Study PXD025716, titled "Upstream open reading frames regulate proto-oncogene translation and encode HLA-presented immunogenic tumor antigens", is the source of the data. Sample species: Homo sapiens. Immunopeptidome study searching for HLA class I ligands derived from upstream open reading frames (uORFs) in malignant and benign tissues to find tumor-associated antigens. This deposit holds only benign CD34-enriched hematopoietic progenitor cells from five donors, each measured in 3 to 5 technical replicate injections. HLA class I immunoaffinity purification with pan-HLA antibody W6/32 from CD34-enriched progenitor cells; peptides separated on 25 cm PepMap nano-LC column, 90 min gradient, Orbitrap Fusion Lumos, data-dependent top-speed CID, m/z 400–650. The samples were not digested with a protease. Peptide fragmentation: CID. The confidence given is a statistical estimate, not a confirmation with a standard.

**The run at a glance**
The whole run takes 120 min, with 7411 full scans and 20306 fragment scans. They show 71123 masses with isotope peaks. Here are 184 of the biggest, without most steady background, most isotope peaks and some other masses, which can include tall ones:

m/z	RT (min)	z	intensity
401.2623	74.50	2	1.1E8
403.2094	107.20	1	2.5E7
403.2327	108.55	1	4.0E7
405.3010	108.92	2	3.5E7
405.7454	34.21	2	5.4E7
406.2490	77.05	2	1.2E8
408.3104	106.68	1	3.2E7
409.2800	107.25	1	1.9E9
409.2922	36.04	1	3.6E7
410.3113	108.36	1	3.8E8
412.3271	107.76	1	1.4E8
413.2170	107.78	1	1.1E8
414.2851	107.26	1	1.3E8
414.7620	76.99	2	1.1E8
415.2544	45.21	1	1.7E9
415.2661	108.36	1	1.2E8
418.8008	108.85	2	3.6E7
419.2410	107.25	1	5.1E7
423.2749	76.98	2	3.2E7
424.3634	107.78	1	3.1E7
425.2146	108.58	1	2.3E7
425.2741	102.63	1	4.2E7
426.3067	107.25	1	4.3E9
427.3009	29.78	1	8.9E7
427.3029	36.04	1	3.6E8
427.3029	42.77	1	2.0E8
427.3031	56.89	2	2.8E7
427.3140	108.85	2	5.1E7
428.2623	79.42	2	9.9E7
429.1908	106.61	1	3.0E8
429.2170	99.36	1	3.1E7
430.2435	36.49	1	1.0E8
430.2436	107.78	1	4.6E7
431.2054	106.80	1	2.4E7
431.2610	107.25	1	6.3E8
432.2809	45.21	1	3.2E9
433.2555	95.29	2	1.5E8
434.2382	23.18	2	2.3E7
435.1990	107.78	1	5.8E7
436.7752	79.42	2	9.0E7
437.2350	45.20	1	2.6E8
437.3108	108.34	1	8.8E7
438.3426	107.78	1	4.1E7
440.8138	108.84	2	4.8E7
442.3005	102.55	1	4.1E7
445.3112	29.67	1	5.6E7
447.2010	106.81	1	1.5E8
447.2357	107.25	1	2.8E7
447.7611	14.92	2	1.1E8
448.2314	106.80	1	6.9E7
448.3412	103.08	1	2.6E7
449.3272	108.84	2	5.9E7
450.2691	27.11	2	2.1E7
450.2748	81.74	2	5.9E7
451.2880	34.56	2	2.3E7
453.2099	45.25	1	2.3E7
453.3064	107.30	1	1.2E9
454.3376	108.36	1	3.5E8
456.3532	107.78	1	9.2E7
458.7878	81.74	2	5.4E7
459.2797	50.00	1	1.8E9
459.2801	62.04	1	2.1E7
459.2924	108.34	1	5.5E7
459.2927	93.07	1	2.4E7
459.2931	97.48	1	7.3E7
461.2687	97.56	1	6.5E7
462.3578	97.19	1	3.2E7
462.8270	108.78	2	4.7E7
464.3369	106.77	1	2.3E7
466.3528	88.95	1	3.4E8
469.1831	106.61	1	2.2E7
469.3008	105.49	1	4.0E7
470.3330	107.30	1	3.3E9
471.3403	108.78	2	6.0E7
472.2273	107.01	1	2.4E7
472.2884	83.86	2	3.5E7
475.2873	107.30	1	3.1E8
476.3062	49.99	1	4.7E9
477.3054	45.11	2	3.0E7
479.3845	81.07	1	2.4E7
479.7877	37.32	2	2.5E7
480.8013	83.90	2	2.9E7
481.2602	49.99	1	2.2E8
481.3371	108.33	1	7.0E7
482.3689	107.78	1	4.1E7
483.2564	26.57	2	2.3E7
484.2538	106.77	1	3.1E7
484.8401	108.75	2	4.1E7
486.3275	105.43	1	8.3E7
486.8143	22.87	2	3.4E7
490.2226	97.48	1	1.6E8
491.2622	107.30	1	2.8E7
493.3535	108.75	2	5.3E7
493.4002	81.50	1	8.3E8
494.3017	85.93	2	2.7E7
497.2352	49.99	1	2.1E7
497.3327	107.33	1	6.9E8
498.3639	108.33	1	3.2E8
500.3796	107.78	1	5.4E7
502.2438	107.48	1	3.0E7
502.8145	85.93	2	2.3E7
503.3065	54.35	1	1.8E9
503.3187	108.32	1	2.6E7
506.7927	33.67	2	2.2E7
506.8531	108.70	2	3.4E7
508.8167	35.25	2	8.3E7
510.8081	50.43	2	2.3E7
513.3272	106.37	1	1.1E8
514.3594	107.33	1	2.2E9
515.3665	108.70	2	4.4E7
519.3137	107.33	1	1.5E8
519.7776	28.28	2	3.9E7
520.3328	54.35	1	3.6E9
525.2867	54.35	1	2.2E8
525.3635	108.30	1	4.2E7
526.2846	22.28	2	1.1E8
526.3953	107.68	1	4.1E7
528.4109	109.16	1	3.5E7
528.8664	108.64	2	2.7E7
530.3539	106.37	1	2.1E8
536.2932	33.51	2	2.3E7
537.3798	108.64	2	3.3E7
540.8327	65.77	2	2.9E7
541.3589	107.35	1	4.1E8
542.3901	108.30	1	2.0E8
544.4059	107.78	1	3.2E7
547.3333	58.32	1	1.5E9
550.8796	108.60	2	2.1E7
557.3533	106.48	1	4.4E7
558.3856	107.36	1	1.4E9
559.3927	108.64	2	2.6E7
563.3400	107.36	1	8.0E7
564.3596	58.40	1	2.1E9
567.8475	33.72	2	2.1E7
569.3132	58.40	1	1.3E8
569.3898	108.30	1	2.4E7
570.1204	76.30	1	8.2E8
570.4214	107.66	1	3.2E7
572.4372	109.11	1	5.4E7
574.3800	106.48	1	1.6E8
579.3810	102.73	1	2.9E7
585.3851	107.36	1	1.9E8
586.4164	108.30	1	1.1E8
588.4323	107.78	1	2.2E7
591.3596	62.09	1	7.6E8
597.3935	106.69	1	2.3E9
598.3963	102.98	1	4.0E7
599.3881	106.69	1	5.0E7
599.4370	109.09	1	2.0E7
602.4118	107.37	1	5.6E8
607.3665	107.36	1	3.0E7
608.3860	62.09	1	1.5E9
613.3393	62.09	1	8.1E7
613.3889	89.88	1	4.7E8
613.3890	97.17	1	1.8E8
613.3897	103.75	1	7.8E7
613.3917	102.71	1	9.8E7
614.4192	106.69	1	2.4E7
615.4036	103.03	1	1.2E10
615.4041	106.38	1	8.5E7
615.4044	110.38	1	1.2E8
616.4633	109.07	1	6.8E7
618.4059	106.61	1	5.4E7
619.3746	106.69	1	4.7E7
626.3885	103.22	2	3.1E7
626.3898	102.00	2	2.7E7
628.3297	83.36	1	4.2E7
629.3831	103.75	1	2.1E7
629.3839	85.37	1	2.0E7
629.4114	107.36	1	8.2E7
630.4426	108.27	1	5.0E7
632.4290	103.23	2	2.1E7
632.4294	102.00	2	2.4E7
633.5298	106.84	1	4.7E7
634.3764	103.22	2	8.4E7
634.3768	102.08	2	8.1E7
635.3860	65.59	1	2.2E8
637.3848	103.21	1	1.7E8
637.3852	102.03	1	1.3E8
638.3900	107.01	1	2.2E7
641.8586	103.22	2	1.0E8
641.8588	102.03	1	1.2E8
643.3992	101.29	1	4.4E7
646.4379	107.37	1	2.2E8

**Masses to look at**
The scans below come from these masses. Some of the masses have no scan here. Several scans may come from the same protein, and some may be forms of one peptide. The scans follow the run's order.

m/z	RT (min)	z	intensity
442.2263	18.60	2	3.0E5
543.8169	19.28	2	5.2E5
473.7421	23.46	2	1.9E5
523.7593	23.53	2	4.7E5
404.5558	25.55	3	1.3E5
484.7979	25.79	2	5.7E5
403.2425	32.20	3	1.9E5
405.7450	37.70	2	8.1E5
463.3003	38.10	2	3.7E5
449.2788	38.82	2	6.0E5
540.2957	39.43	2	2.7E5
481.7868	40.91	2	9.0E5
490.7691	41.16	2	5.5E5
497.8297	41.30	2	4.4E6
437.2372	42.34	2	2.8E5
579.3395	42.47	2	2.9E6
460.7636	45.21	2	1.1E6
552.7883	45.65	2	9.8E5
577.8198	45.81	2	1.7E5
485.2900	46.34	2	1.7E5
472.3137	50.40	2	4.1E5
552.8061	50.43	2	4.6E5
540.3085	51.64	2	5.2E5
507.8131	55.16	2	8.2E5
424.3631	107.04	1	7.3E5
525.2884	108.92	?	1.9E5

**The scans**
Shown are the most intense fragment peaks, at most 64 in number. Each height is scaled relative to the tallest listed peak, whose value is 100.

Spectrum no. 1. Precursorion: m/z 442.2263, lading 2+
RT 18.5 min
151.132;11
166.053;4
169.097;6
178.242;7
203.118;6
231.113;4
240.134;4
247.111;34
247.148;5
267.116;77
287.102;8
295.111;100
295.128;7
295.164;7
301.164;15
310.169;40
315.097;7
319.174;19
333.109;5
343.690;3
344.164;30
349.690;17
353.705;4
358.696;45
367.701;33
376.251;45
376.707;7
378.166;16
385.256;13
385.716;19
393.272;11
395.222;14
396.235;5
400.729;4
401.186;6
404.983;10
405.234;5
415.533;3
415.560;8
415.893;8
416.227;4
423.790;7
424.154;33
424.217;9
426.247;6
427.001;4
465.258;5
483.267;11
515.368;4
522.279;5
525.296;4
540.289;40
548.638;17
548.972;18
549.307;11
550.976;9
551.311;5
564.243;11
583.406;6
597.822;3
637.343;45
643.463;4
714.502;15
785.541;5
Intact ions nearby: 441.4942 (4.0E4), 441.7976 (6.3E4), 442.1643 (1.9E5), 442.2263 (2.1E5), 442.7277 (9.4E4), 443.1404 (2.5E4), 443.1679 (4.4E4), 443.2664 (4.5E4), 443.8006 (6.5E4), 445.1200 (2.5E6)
Peak identities:
b2+: 169.097
b3+: 240.134
y2+: 247.111
SRG internal: 301.164
b7-H2O++: 310.169
b7++: 319.174
y3+: 344.164
y4+: 401.186
b5-H2O+: 465.258
b5+: 483.267
b6-H2O+: 522.279
b6+: 540.289
b7+: 637.343
Rank 1: APASRGPMP - toss-up; else APARSGPMP - long shot
The peaks leave doubt about the order of one residue pair.

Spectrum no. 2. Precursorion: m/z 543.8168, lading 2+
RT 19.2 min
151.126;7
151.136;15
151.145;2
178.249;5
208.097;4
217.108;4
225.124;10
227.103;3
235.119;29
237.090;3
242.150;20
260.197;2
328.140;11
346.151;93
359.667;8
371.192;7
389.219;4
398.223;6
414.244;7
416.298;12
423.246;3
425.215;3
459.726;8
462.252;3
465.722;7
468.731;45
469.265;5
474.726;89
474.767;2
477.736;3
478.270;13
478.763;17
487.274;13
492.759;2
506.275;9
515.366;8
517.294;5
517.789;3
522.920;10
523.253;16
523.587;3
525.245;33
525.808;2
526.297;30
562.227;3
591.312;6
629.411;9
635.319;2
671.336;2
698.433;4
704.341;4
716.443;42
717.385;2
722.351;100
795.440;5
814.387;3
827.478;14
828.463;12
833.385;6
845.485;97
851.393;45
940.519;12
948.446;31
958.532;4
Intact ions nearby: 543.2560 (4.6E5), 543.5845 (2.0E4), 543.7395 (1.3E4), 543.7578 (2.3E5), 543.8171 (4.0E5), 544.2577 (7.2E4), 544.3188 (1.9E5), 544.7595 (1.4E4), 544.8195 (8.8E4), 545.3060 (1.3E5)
Peak identities:
b2-NH3+: 225.124
b2+: 242.150
y2+: 260.197
b3+: 371.192
y7-H2O++: 414.244
y3+: 416.298
y7++: 423.246
b8-NH3++: 462.252
y8-H2O++: 478.270
y8-NH3++: 478.763
y8++: 487.274
y4+: 515.366
y5+: 629.411
b6+: 671.336
y6-H2O+: 698.433
y6+: 716.443
y7-H2O+: 827.478
y7-NH3+: 828.463
y7+: 845.485
b8+: 940.519
Rank 1: LQESNVRLK - near certain
Another precursor seems to contribute: HPESERISM, 2+, precursor 543.26. Ions: b2+ 235.119, y2+ 237.090, y4+ 506.275, y5+ 635.319, y6+ 722.351, y7+ 851.393, y8+ 948.446

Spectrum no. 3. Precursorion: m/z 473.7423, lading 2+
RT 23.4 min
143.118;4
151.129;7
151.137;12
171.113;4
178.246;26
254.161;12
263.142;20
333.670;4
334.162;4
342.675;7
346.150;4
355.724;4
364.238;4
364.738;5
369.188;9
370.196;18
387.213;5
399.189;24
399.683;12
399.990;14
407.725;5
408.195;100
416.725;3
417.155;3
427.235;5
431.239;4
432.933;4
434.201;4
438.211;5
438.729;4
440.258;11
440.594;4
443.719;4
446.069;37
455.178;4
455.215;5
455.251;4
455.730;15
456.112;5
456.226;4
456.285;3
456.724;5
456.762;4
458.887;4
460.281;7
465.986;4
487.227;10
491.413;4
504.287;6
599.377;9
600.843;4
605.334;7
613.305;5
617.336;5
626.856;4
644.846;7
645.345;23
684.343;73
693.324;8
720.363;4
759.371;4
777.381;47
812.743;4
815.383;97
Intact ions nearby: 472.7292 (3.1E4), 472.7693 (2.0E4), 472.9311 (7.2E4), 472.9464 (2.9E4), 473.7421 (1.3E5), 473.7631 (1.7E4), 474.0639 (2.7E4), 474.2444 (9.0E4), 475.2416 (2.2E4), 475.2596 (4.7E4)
Peak identities:
b2+: 254.161
y2+: 263.142
b7-H2O++: 333.670
b7-NH3++: 334.162
b7++: 342.675
b8-H2O++: 399.189
b8-NH3++: 399.683
b8++: 408.195
b6+: 613.305
b7+: 684.343
y7+: 693.324
b8+: 815.383
Rank 1: RPNGTSAML - near certain

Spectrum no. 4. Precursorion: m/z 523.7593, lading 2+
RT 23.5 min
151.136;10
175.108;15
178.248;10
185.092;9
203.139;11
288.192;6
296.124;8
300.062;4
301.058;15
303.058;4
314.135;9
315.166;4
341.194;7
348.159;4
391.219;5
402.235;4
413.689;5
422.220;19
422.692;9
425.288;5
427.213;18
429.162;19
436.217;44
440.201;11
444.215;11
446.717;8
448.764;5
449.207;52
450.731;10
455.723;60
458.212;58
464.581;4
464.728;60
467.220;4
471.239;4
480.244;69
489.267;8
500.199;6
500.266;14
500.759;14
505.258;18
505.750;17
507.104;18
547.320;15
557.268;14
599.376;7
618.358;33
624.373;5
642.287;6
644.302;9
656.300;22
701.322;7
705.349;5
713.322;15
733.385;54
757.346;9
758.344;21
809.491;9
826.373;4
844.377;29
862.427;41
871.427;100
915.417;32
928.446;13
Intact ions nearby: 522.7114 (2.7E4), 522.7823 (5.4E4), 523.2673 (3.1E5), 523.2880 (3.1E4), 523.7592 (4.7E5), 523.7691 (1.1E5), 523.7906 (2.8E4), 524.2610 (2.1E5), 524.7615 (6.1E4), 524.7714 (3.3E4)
Peak identities:
b2+: 185.092
y2+: 203.139
b3-H2O+: 296.124
b3+: 314.135
y4+: 391.219
b8-H2O++: 413.689
b8++: 422.692
b4+: 429.162
b9-H2O++: 449.207
b9++: 458.212
y9-H2O++: 471.239
y9++: 480.244
b5+: 500.199
y5+: 547.320
y6+: 618.358
b6+: 656.300
y7+: 733.385
b7+: 757.346
b8-H2O+: 826.373
b8+: 844.377
y8+: 862.427
b9+: 915.417
Rank 1: SPEDARTSAL - near certain
Another precursor seems to contribute: SPRSESGGLGV, 2+, precursor 523.27. Ions: y2+ 175.108, y3+ 288.192, b3+ 341.194, y5+ 402.235, y6+ 489.267, b5+ 557.268, b6+ 644.302, b7+ 701.322, b8+ 758.344, b9+ 871.427, b10+ 928.446

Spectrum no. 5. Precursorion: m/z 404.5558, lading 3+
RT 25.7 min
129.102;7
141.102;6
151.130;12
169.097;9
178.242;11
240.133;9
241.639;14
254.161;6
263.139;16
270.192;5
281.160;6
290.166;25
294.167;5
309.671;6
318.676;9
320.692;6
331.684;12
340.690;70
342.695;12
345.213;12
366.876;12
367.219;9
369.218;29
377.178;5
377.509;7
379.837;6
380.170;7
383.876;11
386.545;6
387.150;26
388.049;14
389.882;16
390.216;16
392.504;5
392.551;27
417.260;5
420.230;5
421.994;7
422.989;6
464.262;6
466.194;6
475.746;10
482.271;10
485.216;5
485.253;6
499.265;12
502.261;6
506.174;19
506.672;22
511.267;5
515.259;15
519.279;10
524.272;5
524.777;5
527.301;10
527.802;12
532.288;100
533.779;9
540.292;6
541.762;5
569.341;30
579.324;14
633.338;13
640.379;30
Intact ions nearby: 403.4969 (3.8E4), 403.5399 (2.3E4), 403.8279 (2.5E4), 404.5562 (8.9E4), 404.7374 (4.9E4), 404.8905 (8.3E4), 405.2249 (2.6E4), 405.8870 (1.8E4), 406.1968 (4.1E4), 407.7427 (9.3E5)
Peak identities:
y1-H2O+: 129.102
y4++: 241.639
b2+: 270.192
y5-H2O++: 281.160
y5++: 290.166
y6-H2O++: 331.684
y6++: 340.690
y3+: 345.213
b3+: 417.260
y4-H2O+: 464.262
b8-H2O++: 475.746
y4+: 482.271
b4-NH3+: 515.259
b9-H2O++: 524.272
b9-H2O++ M+1: 524.777
b4+: 532.288
y5+: 579.324
b5+: 633.338
Rank 1: RLFDTPHTPK - near certain

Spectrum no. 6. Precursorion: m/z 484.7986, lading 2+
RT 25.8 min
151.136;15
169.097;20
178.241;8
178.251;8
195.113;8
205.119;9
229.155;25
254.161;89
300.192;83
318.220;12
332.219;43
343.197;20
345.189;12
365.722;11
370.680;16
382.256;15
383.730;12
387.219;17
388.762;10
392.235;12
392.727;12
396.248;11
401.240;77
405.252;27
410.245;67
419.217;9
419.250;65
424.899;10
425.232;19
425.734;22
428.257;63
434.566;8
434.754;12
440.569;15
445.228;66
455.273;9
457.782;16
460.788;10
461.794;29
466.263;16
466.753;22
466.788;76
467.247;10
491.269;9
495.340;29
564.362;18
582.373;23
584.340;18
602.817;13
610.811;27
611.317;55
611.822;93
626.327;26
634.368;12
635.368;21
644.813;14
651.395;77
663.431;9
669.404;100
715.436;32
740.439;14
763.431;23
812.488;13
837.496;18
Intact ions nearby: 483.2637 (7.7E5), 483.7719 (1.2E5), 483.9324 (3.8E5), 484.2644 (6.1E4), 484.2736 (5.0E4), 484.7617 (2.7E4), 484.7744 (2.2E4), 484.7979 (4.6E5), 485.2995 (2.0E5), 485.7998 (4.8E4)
Peak identities:
b2+: 254.161
y3+: 300.192
b3+: 382.256
b7++: 383.730
b8-H2O++: 410.245
b8++: 419.250
b4+: 495.340
b5-H2O+: 564.362
b5+: 582.373
b6-H2O+: 651.395
b6+: 669.404
y7+: 715.436
y8+: 812.488
b8+: 837.496
Rank 1: RPKLSSPAL - near certain

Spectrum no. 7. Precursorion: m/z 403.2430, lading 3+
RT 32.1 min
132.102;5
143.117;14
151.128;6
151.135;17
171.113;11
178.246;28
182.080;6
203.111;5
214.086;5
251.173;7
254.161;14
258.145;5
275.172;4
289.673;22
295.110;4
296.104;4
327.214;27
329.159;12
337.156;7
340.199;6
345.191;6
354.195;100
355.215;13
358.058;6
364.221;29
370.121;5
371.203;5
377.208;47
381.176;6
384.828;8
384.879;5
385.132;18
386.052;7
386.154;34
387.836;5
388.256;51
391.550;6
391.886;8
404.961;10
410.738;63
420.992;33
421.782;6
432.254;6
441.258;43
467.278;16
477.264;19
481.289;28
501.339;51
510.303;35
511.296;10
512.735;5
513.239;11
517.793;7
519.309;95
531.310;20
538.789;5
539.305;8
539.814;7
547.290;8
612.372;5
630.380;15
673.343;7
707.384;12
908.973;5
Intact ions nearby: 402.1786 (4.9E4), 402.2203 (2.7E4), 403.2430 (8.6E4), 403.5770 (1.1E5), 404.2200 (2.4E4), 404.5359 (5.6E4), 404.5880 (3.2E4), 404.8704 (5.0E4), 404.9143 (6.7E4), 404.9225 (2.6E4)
Peak identities:
a2+: 143.117
b2+: 171.113
y4++: 251.173
RP internal: 254.161
y2-NH3+: 258.145
y2+: 275.172
b6++: 289.673
b3+: 327.214
b7-H2O++: 345.191
b7++: 354.195
y6-H2O++: 355.215
y6++: 364.221
PGPE internal: 381.176
y3+: 388.256
b8++: 410.738
y8-H2O++: 432.254
y8++: 441.258
b9++: 467.278
b5+: 481.289
y4+: 501.339
y9-H2O++: 510.303
y9++: 519.309
b10++: 531.310
y5-H2O+: 612.372
y5+: 630.380
b7+: 707.384
Rank 1: GLRPGPELIQK - near certain

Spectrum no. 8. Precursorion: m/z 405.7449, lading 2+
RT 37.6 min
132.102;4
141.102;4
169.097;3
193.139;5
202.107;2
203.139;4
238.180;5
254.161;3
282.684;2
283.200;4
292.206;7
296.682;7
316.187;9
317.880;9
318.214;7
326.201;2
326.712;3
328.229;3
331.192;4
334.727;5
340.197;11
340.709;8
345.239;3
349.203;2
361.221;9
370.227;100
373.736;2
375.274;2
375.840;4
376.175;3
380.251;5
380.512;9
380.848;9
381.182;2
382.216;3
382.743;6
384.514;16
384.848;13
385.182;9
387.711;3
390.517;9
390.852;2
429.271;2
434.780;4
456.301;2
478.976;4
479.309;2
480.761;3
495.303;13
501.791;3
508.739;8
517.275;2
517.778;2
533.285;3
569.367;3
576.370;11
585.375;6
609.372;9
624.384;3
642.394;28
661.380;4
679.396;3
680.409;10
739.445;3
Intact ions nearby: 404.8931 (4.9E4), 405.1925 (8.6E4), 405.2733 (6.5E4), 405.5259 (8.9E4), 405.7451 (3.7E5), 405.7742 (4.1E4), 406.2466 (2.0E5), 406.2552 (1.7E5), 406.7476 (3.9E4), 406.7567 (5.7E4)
Peak identities:
y1+: 132.102
a2+: 141.102
b2+: 169.097
b6++: 296.682
y3+: 316.187
b7-H2O++: 331.192
b7++: 340.197
y7-H2O++: 361.221
y7++: 370.227
b4+: 382.216
y4+: 429.271
b5+: 495.303
y5+: 585.375
y6-H2O+: 624.384
y6+: 642.394
b7-H2O+: 661.380
y7+: 739.445
Rank 1: APGRLPSL - near certain

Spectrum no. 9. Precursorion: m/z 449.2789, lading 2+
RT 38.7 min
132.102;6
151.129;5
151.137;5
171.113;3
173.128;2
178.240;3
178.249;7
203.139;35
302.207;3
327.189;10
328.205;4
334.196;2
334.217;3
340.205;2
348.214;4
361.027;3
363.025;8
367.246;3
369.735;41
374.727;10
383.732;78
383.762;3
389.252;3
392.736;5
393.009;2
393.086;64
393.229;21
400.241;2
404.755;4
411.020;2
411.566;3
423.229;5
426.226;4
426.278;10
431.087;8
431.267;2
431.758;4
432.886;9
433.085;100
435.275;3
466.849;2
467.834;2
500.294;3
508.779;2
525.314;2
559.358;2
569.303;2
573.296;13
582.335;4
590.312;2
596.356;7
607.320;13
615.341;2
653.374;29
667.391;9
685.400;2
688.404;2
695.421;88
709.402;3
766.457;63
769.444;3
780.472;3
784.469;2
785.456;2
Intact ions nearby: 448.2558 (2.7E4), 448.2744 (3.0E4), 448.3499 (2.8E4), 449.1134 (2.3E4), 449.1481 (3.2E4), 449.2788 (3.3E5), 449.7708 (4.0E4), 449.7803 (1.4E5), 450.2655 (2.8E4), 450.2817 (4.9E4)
Peak identities:
y1+: 132.102
AV internal: 171.113
y2+: 203.139
y3+: 302.207
b7++: 348.214
b3+: 367.246
b8-H2O++: 374.727
b8++: 383.732
y8++: 392.736
b5+: 525.314
PRASAV internal: 582.335
b6+: 596.356
b7+: 695.421
b8+: 766.457
y8+: 784.469
Rank 1: LPRASAVAL - near certain

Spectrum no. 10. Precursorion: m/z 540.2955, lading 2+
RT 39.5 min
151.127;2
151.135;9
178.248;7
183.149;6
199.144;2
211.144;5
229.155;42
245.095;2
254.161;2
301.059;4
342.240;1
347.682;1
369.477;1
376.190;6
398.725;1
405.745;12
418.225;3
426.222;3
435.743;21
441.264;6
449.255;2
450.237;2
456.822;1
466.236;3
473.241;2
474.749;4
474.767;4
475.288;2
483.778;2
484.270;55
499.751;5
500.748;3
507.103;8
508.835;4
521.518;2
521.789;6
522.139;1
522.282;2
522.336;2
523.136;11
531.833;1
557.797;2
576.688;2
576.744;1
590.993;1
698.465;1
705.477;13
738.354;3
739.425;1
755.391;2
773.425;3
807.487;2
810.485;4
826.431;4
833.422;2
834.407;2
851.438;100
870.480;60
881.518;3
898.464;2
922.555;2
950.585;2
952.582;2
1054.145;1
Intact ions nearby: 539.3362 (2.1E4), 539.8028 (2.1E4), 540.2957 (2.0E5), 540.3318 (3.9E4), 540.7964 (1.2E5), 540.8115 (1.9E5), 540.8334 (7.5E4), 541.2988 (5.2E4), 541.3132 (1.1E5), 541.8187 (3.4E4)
Peak identities:
y2-H2O+: 211.144
y2+: 229.155
b2+: 254.161
y3+: 342.240
b8++: 426.222
b9-NH3++: 466.236
b9++: 474.749
b7+: 738.354
y7+: 755.391
y8+: 826.431
b8-H2O+: 833.422
b8-NH3+: 834.407
b8+: 851.438
Rank 1: RPAPSDNLPL - near certain

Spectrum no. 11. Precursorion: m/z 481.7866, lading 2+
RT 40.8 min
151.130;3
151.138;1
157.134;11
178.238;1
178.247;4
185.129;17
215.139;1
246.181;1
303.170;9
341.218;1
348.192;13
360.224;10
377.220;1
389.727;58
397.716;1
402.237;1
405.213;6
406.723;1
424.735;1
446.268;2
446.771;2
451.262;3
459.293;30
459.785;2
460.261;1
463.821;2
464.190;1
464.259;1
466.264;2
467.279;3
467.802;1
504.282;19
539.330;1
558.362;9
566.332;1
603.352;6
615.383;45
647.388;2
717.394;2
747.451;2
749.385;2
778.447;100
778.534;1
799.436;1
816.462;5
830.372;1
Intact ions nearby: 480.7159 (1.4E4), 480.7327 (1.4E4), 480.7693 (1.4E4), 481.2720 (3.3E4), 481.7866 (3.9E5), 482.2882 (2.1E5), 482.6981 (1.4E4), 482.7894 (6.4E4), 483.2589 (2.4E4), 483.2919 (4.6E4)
Peak identities:
a2+: 157.134
b2+: 185.129
y2+: 246.181
b3+: 348.192
y3+: 360.224
a4+: 377.220
y7++: 389.727
b4+: 405.213
y8++: 446.268
y4+: 459.293
b5+: 504.282
y5+: 558.362
b6+: 603.352
y6+: 615.383
b7+: 717.394
y7+: 778.447
b8-NH3+: 799.436
b8+: 816.462
Rank 1: ALYGVVNVK - near certain

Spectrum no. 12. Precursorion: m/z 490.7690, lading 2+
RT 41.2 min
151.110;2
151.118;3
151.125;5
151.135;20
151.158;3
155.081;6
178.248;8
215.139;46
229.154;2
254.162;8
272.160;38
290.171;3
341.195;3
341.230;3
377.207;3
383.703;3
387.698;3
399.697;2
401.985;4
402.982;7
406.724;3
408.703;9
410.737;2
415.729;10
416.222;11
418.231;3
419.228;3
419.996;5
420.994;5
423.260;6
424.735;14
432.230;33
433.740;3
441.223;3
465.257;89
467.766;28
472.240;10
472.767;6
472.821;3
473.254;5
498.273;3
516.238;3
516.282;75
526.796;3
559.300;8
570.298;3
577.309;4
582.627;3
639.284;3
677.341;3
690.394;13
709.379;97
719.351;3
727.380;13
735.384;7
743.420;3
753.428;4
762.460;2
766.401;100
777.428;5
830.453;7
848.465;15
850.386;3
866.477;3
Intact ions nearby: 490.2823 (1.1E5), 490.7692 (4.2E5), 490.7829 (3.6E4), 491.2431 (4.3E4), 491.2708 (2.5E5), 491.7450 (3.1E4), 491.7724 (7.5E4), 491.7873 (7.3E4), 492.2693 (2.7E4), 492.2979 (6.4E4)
Peak identities:
GP internal: 155.081
y2+: 215.139
b2+: 254.162
y3+: 272.160
b7++: 383.703
y4+: 419.228
b8++: 432.230
b4+: 465.257
y5+: 516.282
b6+: 709.379
y7+: 727.380
b7+: 766.401
Rank 1: RPPNPFGPV - near certain

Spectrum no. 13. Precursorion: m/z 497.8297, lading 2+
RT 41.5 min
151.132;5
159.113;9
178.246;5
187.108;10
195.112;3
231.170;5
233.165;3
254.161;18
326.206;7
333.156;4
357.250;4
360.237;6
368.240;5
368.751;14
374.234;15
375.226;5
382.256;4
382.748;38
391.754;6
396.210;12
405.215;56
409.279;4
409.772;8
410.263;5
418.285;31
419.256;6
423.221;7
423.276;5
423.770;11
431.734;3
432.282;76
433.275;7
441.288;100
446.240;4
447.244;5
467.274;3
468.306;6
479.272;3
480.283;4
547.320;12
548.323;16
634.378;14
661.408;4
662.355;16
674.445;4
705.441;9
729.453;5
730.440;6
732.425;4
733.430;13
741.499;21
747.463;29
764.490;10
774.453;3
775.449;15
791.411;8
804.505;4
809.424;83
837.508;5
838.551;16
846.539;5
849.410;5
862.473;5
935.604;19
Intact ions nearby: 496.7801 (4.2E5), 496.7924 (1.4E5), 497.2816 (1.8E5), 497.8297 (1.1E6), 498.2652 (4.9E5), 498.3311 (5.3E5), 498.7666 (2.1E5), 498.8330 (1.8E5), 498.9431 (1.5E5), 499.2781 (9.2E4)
Peak identities:
y2+: 231.170
b2+: 254.161
b6++: 326.206
b7-NH3++: 374.234
b7++: 382.748
b3+: 410.263
b8-H2O++: 423.276
b8-NH3++: 423.770
b8++: 432.282
b6-NH3+: 634.378
y7+: 741.499
b7-NH3+: 747.463
b7+: 764.490
y8+: 838.551
b8-NH3+: 846.539
Rank 1: RPRGLALVL - near certain

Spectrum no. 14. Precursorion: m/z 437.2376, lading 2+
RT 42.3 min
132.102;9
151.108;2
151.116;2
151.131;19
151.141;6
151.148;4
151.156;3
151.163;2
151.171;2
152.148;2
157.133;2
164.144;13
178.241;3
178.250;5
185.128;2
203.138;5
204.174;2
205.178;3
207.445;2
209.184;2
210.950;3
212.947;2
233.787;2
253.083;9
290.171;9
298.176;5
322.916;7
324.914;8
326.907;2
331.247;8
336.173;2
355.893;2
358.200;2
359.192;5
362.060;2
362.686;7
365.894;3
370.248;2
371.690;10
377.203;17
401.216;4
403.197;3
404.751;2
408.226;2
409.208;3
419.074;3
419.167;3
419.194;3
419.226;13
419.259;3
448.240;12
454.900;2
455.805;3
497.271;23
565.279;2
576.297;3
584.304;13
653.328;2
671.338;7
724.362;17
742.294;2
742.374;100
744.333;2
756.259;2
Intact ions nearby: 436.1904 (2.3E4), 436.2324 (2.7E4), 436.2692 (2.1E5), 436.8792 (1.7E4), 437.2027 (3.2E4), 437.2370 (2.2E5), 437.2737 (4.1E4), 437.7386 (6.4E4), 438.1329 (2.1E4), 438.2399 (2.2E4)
Peak identities:
y1+: 132.102
y2-H2O+: 185.128
y2+: 203.138
y3+: 290.171
b3+: 298.176
y4-H2O+: 359.192
y4+: 377.203
b4-H2O+: 408.226
b4-NH3+: 409.208
y5+: 448.240
b5+: 497.271
y6+: 576.297
b6+: 584.304
b7-H2O+: 653.328
b7+: 671.338
b8-H2O+: 724.362
b8+: 742.374
Rank 1: SPLQASSAL - near certain

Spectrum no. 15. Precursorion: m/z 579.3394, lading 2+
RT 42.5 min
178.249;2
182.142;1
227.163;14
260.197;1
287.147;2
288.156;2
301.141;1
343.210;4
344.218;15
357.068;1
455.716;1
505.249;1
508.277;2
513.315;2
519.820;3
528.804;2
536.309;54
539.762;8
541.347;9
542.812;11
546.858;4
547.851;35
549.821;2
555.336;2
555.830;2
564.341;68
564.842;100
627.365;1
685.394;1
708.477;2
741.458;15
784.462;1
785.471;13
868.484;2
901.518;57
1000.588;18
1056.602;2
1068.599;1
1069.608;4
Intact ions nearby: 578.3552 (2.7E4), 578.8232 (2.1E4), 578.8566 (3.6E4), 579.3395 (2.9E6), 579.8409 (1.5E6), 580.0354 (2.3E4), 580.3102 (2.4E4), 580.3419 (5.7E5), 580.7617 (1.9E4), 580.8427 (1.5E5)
Peak identities: none made
Rank 1: unassigned

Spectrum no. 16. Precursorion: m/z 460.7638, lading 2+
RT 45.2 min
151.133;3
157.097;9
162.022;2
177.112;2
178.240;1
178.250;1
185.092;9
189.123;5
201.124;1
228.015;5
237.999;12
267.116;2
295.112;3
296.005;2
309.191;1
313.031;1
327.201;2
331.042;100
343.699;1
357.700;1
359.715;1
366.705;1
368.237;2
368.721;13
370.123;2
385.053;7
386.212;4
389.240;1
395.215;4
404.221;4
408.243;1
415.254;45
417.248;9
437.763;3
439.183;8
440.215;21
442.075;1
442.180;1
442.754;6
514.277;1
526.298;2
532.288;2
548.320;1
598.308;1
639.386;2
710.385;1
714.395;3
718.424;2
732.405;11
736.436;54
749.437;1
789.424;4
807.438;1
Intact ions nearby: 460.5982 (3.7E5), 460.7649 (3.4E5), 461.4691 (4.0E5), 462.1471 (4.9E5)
Peak identities:
a2+: 157.097
b2+: 185.092
y2+: 189.123
b7-H2O++: 357.700
y7-H2O++: 359.715
b7++: 366.705
y7++: 368.721
b8-H2O++: 386.212
y4+: 389.240
b8++: 395.215
y8-H2O++: 408.243
y8++: 417.248
b5-H2O+: 514.277
y5+: 526.298
b5+: 532.288
PLHSL internal: 548.320
y6+: 639.386
b7-H2O+: 714.395
y7-H2O+: 718.424
b7+: 732.405
y7+: 736.436
b8+: 789.424
Rank 1: SPPLHSLGL - near certain

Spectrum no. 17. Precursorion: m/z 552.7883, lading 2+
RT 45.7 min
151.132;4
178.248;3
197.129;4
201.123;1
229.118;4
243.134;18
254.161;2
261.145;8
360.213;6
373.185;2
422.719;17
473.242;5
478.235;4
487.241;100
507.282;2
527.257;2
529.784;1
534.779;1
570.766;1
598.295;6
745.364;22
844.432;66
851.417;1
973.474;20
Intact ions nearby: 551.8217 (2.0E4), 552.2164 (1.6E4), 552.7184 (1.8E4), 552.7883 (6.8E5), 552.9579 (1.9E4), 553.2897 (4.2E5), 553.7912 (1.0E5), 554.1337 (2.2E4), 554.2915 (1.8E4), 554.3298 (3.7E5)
Peak identities:
VE-CO internal: 201.123
VE internal: 229.118
y2-H2O+: 243.134
b2+: 254.161
y2+: 261.145
y3+: 360.213
b7++: 373.185
b8++: 422.719
b9-H2O++: 478.235
b9++: 487.241
y4+: 507.282
b5+: 527.257
b6+: 598.295
b7+: 745.364
b8+: 844.432
y8+: 851.417
b9+: 973.474
Rank 1: RPSGEAFVEL - near certain

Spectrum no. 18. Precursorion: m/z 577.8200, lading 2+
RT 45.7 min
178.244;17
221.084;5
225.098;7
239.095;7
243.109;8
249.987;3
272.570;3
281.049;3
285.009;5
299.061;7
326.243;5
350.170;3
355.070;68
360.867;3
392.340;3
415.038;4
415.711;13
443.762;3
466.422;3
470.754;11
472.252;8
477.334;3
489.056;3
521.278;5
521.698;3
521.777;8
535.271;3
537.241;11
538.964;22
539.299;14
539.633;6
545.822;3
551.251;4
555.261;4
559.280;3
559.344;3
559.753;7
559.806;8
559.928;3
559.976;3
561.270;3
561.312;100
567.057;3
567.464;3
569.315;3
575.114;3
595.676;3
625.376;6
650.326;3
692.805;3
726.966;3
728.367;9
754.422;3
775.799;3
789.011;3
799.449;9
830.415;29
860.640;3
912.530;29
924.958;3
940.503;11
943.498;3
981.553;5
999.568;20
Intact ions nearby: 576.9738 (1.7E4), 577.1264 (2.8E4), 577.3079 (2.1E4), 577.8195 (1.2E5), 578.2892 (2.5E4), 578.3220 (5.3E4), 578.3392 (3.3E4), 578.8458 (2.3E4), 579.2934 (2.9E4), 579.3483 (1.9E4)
Peak identities:
y2-H2O+: 225.098
y2+: 243.109
y7++: 470.754
y8++: 521.278
y5+: 625.376
y6+: 754.422
b6+: 799.449
b7+: 912.530
y7+: 940.503
b8-H2O+: 981.553
b8+: 999.568
Rank 1: ITWERIISH - near certain

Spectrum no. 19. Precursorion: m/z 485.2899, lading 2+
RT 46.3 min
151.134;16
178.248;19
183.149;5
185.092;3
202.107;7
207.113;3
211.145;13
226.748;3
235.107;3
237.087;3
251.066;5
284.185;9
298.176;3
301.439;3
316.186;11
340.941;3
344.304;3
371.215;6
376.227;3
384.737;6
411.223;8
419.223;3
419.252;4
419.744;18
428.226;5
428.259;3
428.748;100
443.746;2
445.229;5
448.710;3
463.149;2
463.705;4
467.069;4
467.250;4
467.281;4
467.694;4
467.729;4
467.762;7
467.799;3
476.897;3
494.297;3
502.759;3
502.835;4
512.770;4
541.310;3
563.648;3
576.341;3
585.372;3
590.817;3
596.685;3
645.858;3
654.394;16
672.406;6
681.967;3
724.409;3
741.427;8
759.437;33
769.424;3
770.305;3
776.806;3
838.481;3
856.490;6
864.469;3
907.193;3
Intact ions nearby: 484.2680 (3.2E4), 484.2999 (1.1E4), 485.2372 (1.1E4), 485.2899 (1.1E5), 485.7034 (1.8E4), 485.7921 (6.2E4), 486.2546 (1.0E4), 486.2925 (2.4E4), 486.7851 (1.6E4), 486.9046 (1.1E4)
Peak identities:
a2+: 183.149
PS internal: 185.092
b2+: 211.145
y5-H2O++: 284.185
b3+: 298.176
y3+: 316.186
y7-H2O++: 371.215
b7++: 376.227
b8++: 419.744
PSSR internal: 428.226
y8++: 428.748
b5+: 541.310
y5+: 585.372
b6+: 654.394
y6+: 672.406
y7-H2O+: 741.427
y7+: 759.437
b8+: 838.481
y8+: 856.490
Rank 1: LPSSRLPSL - near certain

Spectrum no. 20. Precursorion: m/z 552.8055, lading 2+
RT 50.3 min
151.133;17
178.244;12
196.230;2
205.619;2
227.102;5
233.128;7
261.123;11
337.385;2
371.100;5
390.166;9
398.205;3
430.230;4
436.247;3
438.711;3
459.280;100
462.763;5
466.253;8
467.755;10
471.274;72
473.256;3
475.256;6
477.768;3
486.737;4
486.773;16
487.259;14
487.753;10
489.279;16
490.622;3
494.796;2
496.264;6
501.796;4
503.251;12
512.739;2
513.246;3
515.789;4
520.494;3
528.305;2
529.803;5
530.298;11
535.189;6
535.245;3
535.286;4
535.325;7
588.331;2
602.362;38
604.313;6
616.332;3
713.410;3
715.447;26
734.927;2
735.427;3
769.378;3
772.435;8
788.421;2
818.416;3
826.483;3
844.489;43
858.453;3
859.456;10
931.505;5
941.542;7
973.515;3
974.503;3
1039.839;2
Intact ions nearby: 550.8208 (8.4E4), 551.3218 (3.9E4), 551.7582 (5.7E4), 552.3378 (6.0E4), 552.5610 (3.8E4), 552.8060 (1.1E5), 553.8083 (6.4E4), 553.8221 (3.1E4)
Peak identities:
PE internal: 227.102
a2+: 233.128
b2+: 261.123
b3+: 390.166
y8-NH3++: 462.763
y8++: 471.274
a4+: 475.256
b8++: 487.259
y4+: 489.279
b4+: 503.251
y5+: 602.362
b5+: 616.332
y6+: 715.447
b6+: 772.435
y7-H2O+: 826.483
y7+: 844.489
y8+: 941.542
b8+: 973.515
Rank 1: YPEILRSNL - near certain

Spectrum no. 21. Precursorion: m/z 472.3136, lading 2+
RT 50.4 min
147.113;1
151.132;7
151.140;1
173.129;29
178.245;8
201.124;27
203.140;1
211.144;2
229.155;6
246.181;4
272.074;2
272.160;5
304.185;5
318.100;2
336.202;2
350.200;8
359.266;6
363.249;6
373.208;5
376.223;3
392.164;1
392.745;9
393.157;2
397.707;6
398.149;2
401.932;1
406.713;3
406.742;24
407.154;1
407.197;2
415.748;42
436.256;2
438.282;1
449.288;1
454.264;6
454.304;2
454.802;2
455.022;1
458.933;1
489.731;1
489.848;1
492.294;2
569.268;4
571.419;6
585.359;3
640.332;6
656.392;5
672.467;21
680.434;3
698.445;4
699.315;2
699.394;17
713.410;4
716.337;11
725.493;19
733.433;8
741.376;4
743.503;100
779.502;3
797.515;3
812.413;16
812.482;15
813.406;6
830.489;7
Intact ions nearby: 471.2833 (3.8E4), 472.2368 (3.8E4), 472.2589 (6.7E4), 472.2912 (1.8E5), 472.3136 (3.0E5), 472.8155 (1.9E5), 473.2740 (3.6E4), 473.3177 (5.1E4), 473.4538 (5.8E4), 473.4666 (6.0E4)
Peak identities:
y1+: 147.113
a2+: 173.129
b2+: 201.124
y2-NH3+: 229.155
y2+: 246.181
b3+: 272.160
y3+: 359.266
y7-H2O++: 363.249
b4+: 373.208
b5-H2O+: 454.264
y5+: 571.419
b6+: 585.359
y6+: 672.467
b7-H2O+: 680.434
b7+: 698.445
y7-H2O+: 725.493
y7+: 743.503
b8-H2O+: 779.502
b8+: 797.515
Rank 1: SLATVILVK - near certain
Another precursor seems to contribute: IPARFAGVL, 2+, precursor 472.29. Ions: b2+ 211.144, b4+ 438.282, b6+ 656.392, b7+ 713.410, y7+ 733.433, b8+ 812.482, y8+ 830.489

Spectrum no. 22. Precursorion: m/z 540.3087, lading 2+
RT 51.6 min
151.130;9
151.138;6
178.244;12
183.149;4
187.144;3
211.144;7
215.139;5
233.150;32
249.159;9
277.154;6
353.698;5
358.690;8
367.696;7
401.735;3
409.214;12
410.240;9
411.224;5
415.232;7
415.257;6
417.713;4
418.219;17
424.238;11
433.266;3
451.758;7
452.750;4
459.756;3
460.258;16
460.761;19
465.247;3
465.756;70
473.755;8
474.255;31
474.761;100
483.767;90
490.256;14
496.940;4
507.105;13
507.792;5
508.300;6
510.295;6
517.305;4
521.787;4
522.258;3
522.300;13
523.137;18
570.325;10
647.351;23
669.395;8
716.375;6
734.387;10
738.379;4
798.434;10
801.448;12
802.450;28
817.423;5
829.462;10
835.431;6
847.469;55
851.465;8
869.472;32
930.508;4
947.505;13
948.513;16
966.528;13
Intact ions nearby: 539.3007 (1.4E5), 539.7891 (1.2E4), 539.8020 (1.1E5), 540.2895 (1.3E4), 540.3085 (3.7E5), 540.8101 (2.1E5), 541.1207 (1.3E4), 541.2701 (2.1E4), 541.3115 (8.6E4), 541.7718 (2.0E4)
Peak identities:
a2+: 183.149
b2+: 211.144
y2-H2O+: 215.139
y2+: 233.150
b7-H2O++: 358.690
b7++: 367.696
b4+: 411.224
b8-H2O++: 415.232
y4-H2O+: 415.257
b8++: 424.238
y4+: 433.266
b9-H2O++: 465.756
b9++: 474.761
y9++: 483.767
b5+: 510.295
y5+: 570.325
b6+: 647.351
y6+: 669.395
b7-H2O+: 716.375
b7+: 734.387
y7+: 798.434
b8-H2O+: 829.462
b8+: 847.469
y8-H2O+: 851.465
y8+: 869.472
b9-H2O+: 930.508
b9+: 948.513
y9+: 966.528
Rank 1: LPAEVHSLTL - near certain

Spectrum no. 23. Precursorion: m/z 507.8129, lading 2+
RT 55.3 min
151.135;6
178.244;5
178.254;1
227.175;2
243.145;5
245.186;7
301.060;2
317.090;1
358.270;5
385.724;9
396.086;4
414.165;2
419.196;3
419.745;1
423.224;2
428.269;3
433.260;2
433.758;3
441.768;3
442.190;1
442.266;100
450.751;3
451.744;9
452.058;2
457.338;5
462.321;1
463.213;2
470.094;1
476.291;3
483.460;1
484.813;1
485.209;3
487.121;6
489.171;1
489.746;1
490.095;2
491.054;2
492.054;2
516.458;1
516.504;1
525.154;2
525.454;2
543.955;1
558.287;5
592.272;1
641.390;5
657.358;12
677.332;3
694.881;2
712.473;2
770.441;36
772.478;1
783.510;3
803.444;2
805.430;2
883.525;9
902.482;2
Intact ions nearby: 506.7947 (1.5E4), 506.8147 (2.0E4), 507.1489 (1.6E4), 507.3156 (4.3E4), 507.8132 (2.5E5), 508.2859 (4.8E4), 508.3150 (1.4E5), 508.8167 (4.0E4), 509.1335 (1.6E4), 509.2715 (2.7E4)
Peak identities:
y2-H2O+: 227.175
b2+: 243.145
y2+: 245.186
y3+: 358.270
b7++: 385.724
b8-H2O++: 433.260
b4-NH3+: 442.190
b8++: 442.266
y4+: 457.338
b5+: 558.287
b6+: 657.358
b7+: 770.441
y7+: 772.478
b8+: 883.525
Rank 1: NKTDVVLIL - near certain

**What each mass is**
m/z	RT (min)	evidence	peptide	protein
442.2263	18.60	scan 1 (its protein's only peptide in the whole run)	APASRGPMP (uncertain)	SIK3, if the peptide is right (rests on one peptide)
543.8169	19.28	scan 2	LQESNVRLK	SEPTIN6 (or a close relative)
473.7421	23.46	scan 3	RPNGTSAML	MED27
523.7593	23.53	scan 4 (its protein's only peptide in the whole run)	SPEDARTSAL	CPTP (rests on one peptide)
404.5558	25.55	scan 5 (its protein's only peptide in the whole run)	RLFDTPHTPK	WEE1 (rests on one peptide)
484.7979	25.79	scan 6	RPKLSSPAL	EP300
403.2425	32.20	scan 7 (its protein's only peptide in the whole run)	GLRPGPELIQK	QTRT1 (rests on one peptide)
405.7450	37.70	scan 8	APGRLPSL	CHST13
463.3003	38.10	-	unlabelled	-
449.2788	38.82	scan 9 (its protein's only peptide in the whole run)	LPRASAVAL	EEF2K (rests on one peptide)
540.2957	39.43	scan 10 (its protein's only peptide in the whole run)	RPAPSDNLPL	NOG (rests on one peptide)
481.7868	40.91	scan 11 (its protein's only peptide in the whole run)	ALYGVVNVK	FBXO21 (rests on one peptide)
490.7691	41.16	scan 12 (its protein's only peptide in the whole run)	RPPNPFGPV	PICALM (rests on one peptide)
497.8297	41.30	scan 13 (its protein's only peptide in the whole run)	RPRGLALVL	CASP2 (rests on one peptide)
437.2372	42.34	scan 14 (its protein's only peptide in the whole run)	SPLQASSAL	DOT1L (rests on one peptide)
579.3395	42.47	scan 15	unlabelled	-
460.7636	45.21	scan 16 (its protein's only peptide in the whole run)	SPPLHSLGL	STAB1 (rests on one peptide)
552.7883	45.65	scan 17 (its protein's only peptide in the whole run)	RPSGEAFVEL	HNRNPH1 (or a close relative) (rests on one peptide)
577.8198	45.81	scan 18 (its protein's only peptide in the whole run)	ITWERIISH	PTDSS1 (rests on one peptide)
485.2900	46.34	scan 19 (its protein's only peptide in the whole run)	LPSSRLPSL	RHPN1 (rests on one peptide)
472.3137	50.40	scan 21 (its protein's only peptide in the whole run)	SLATVILVK	CAMKK2 (rests on one peptide)
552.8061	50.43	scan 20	YPEILRSNL	DHX15
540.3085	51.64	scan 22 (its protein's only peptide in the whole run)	LPAEVHSLTL	PLAGL1 (rests on one peptide)
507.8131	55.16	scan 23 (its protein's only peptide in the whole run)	NKTDVVLIL	DAPK3 (rests on one peptide)
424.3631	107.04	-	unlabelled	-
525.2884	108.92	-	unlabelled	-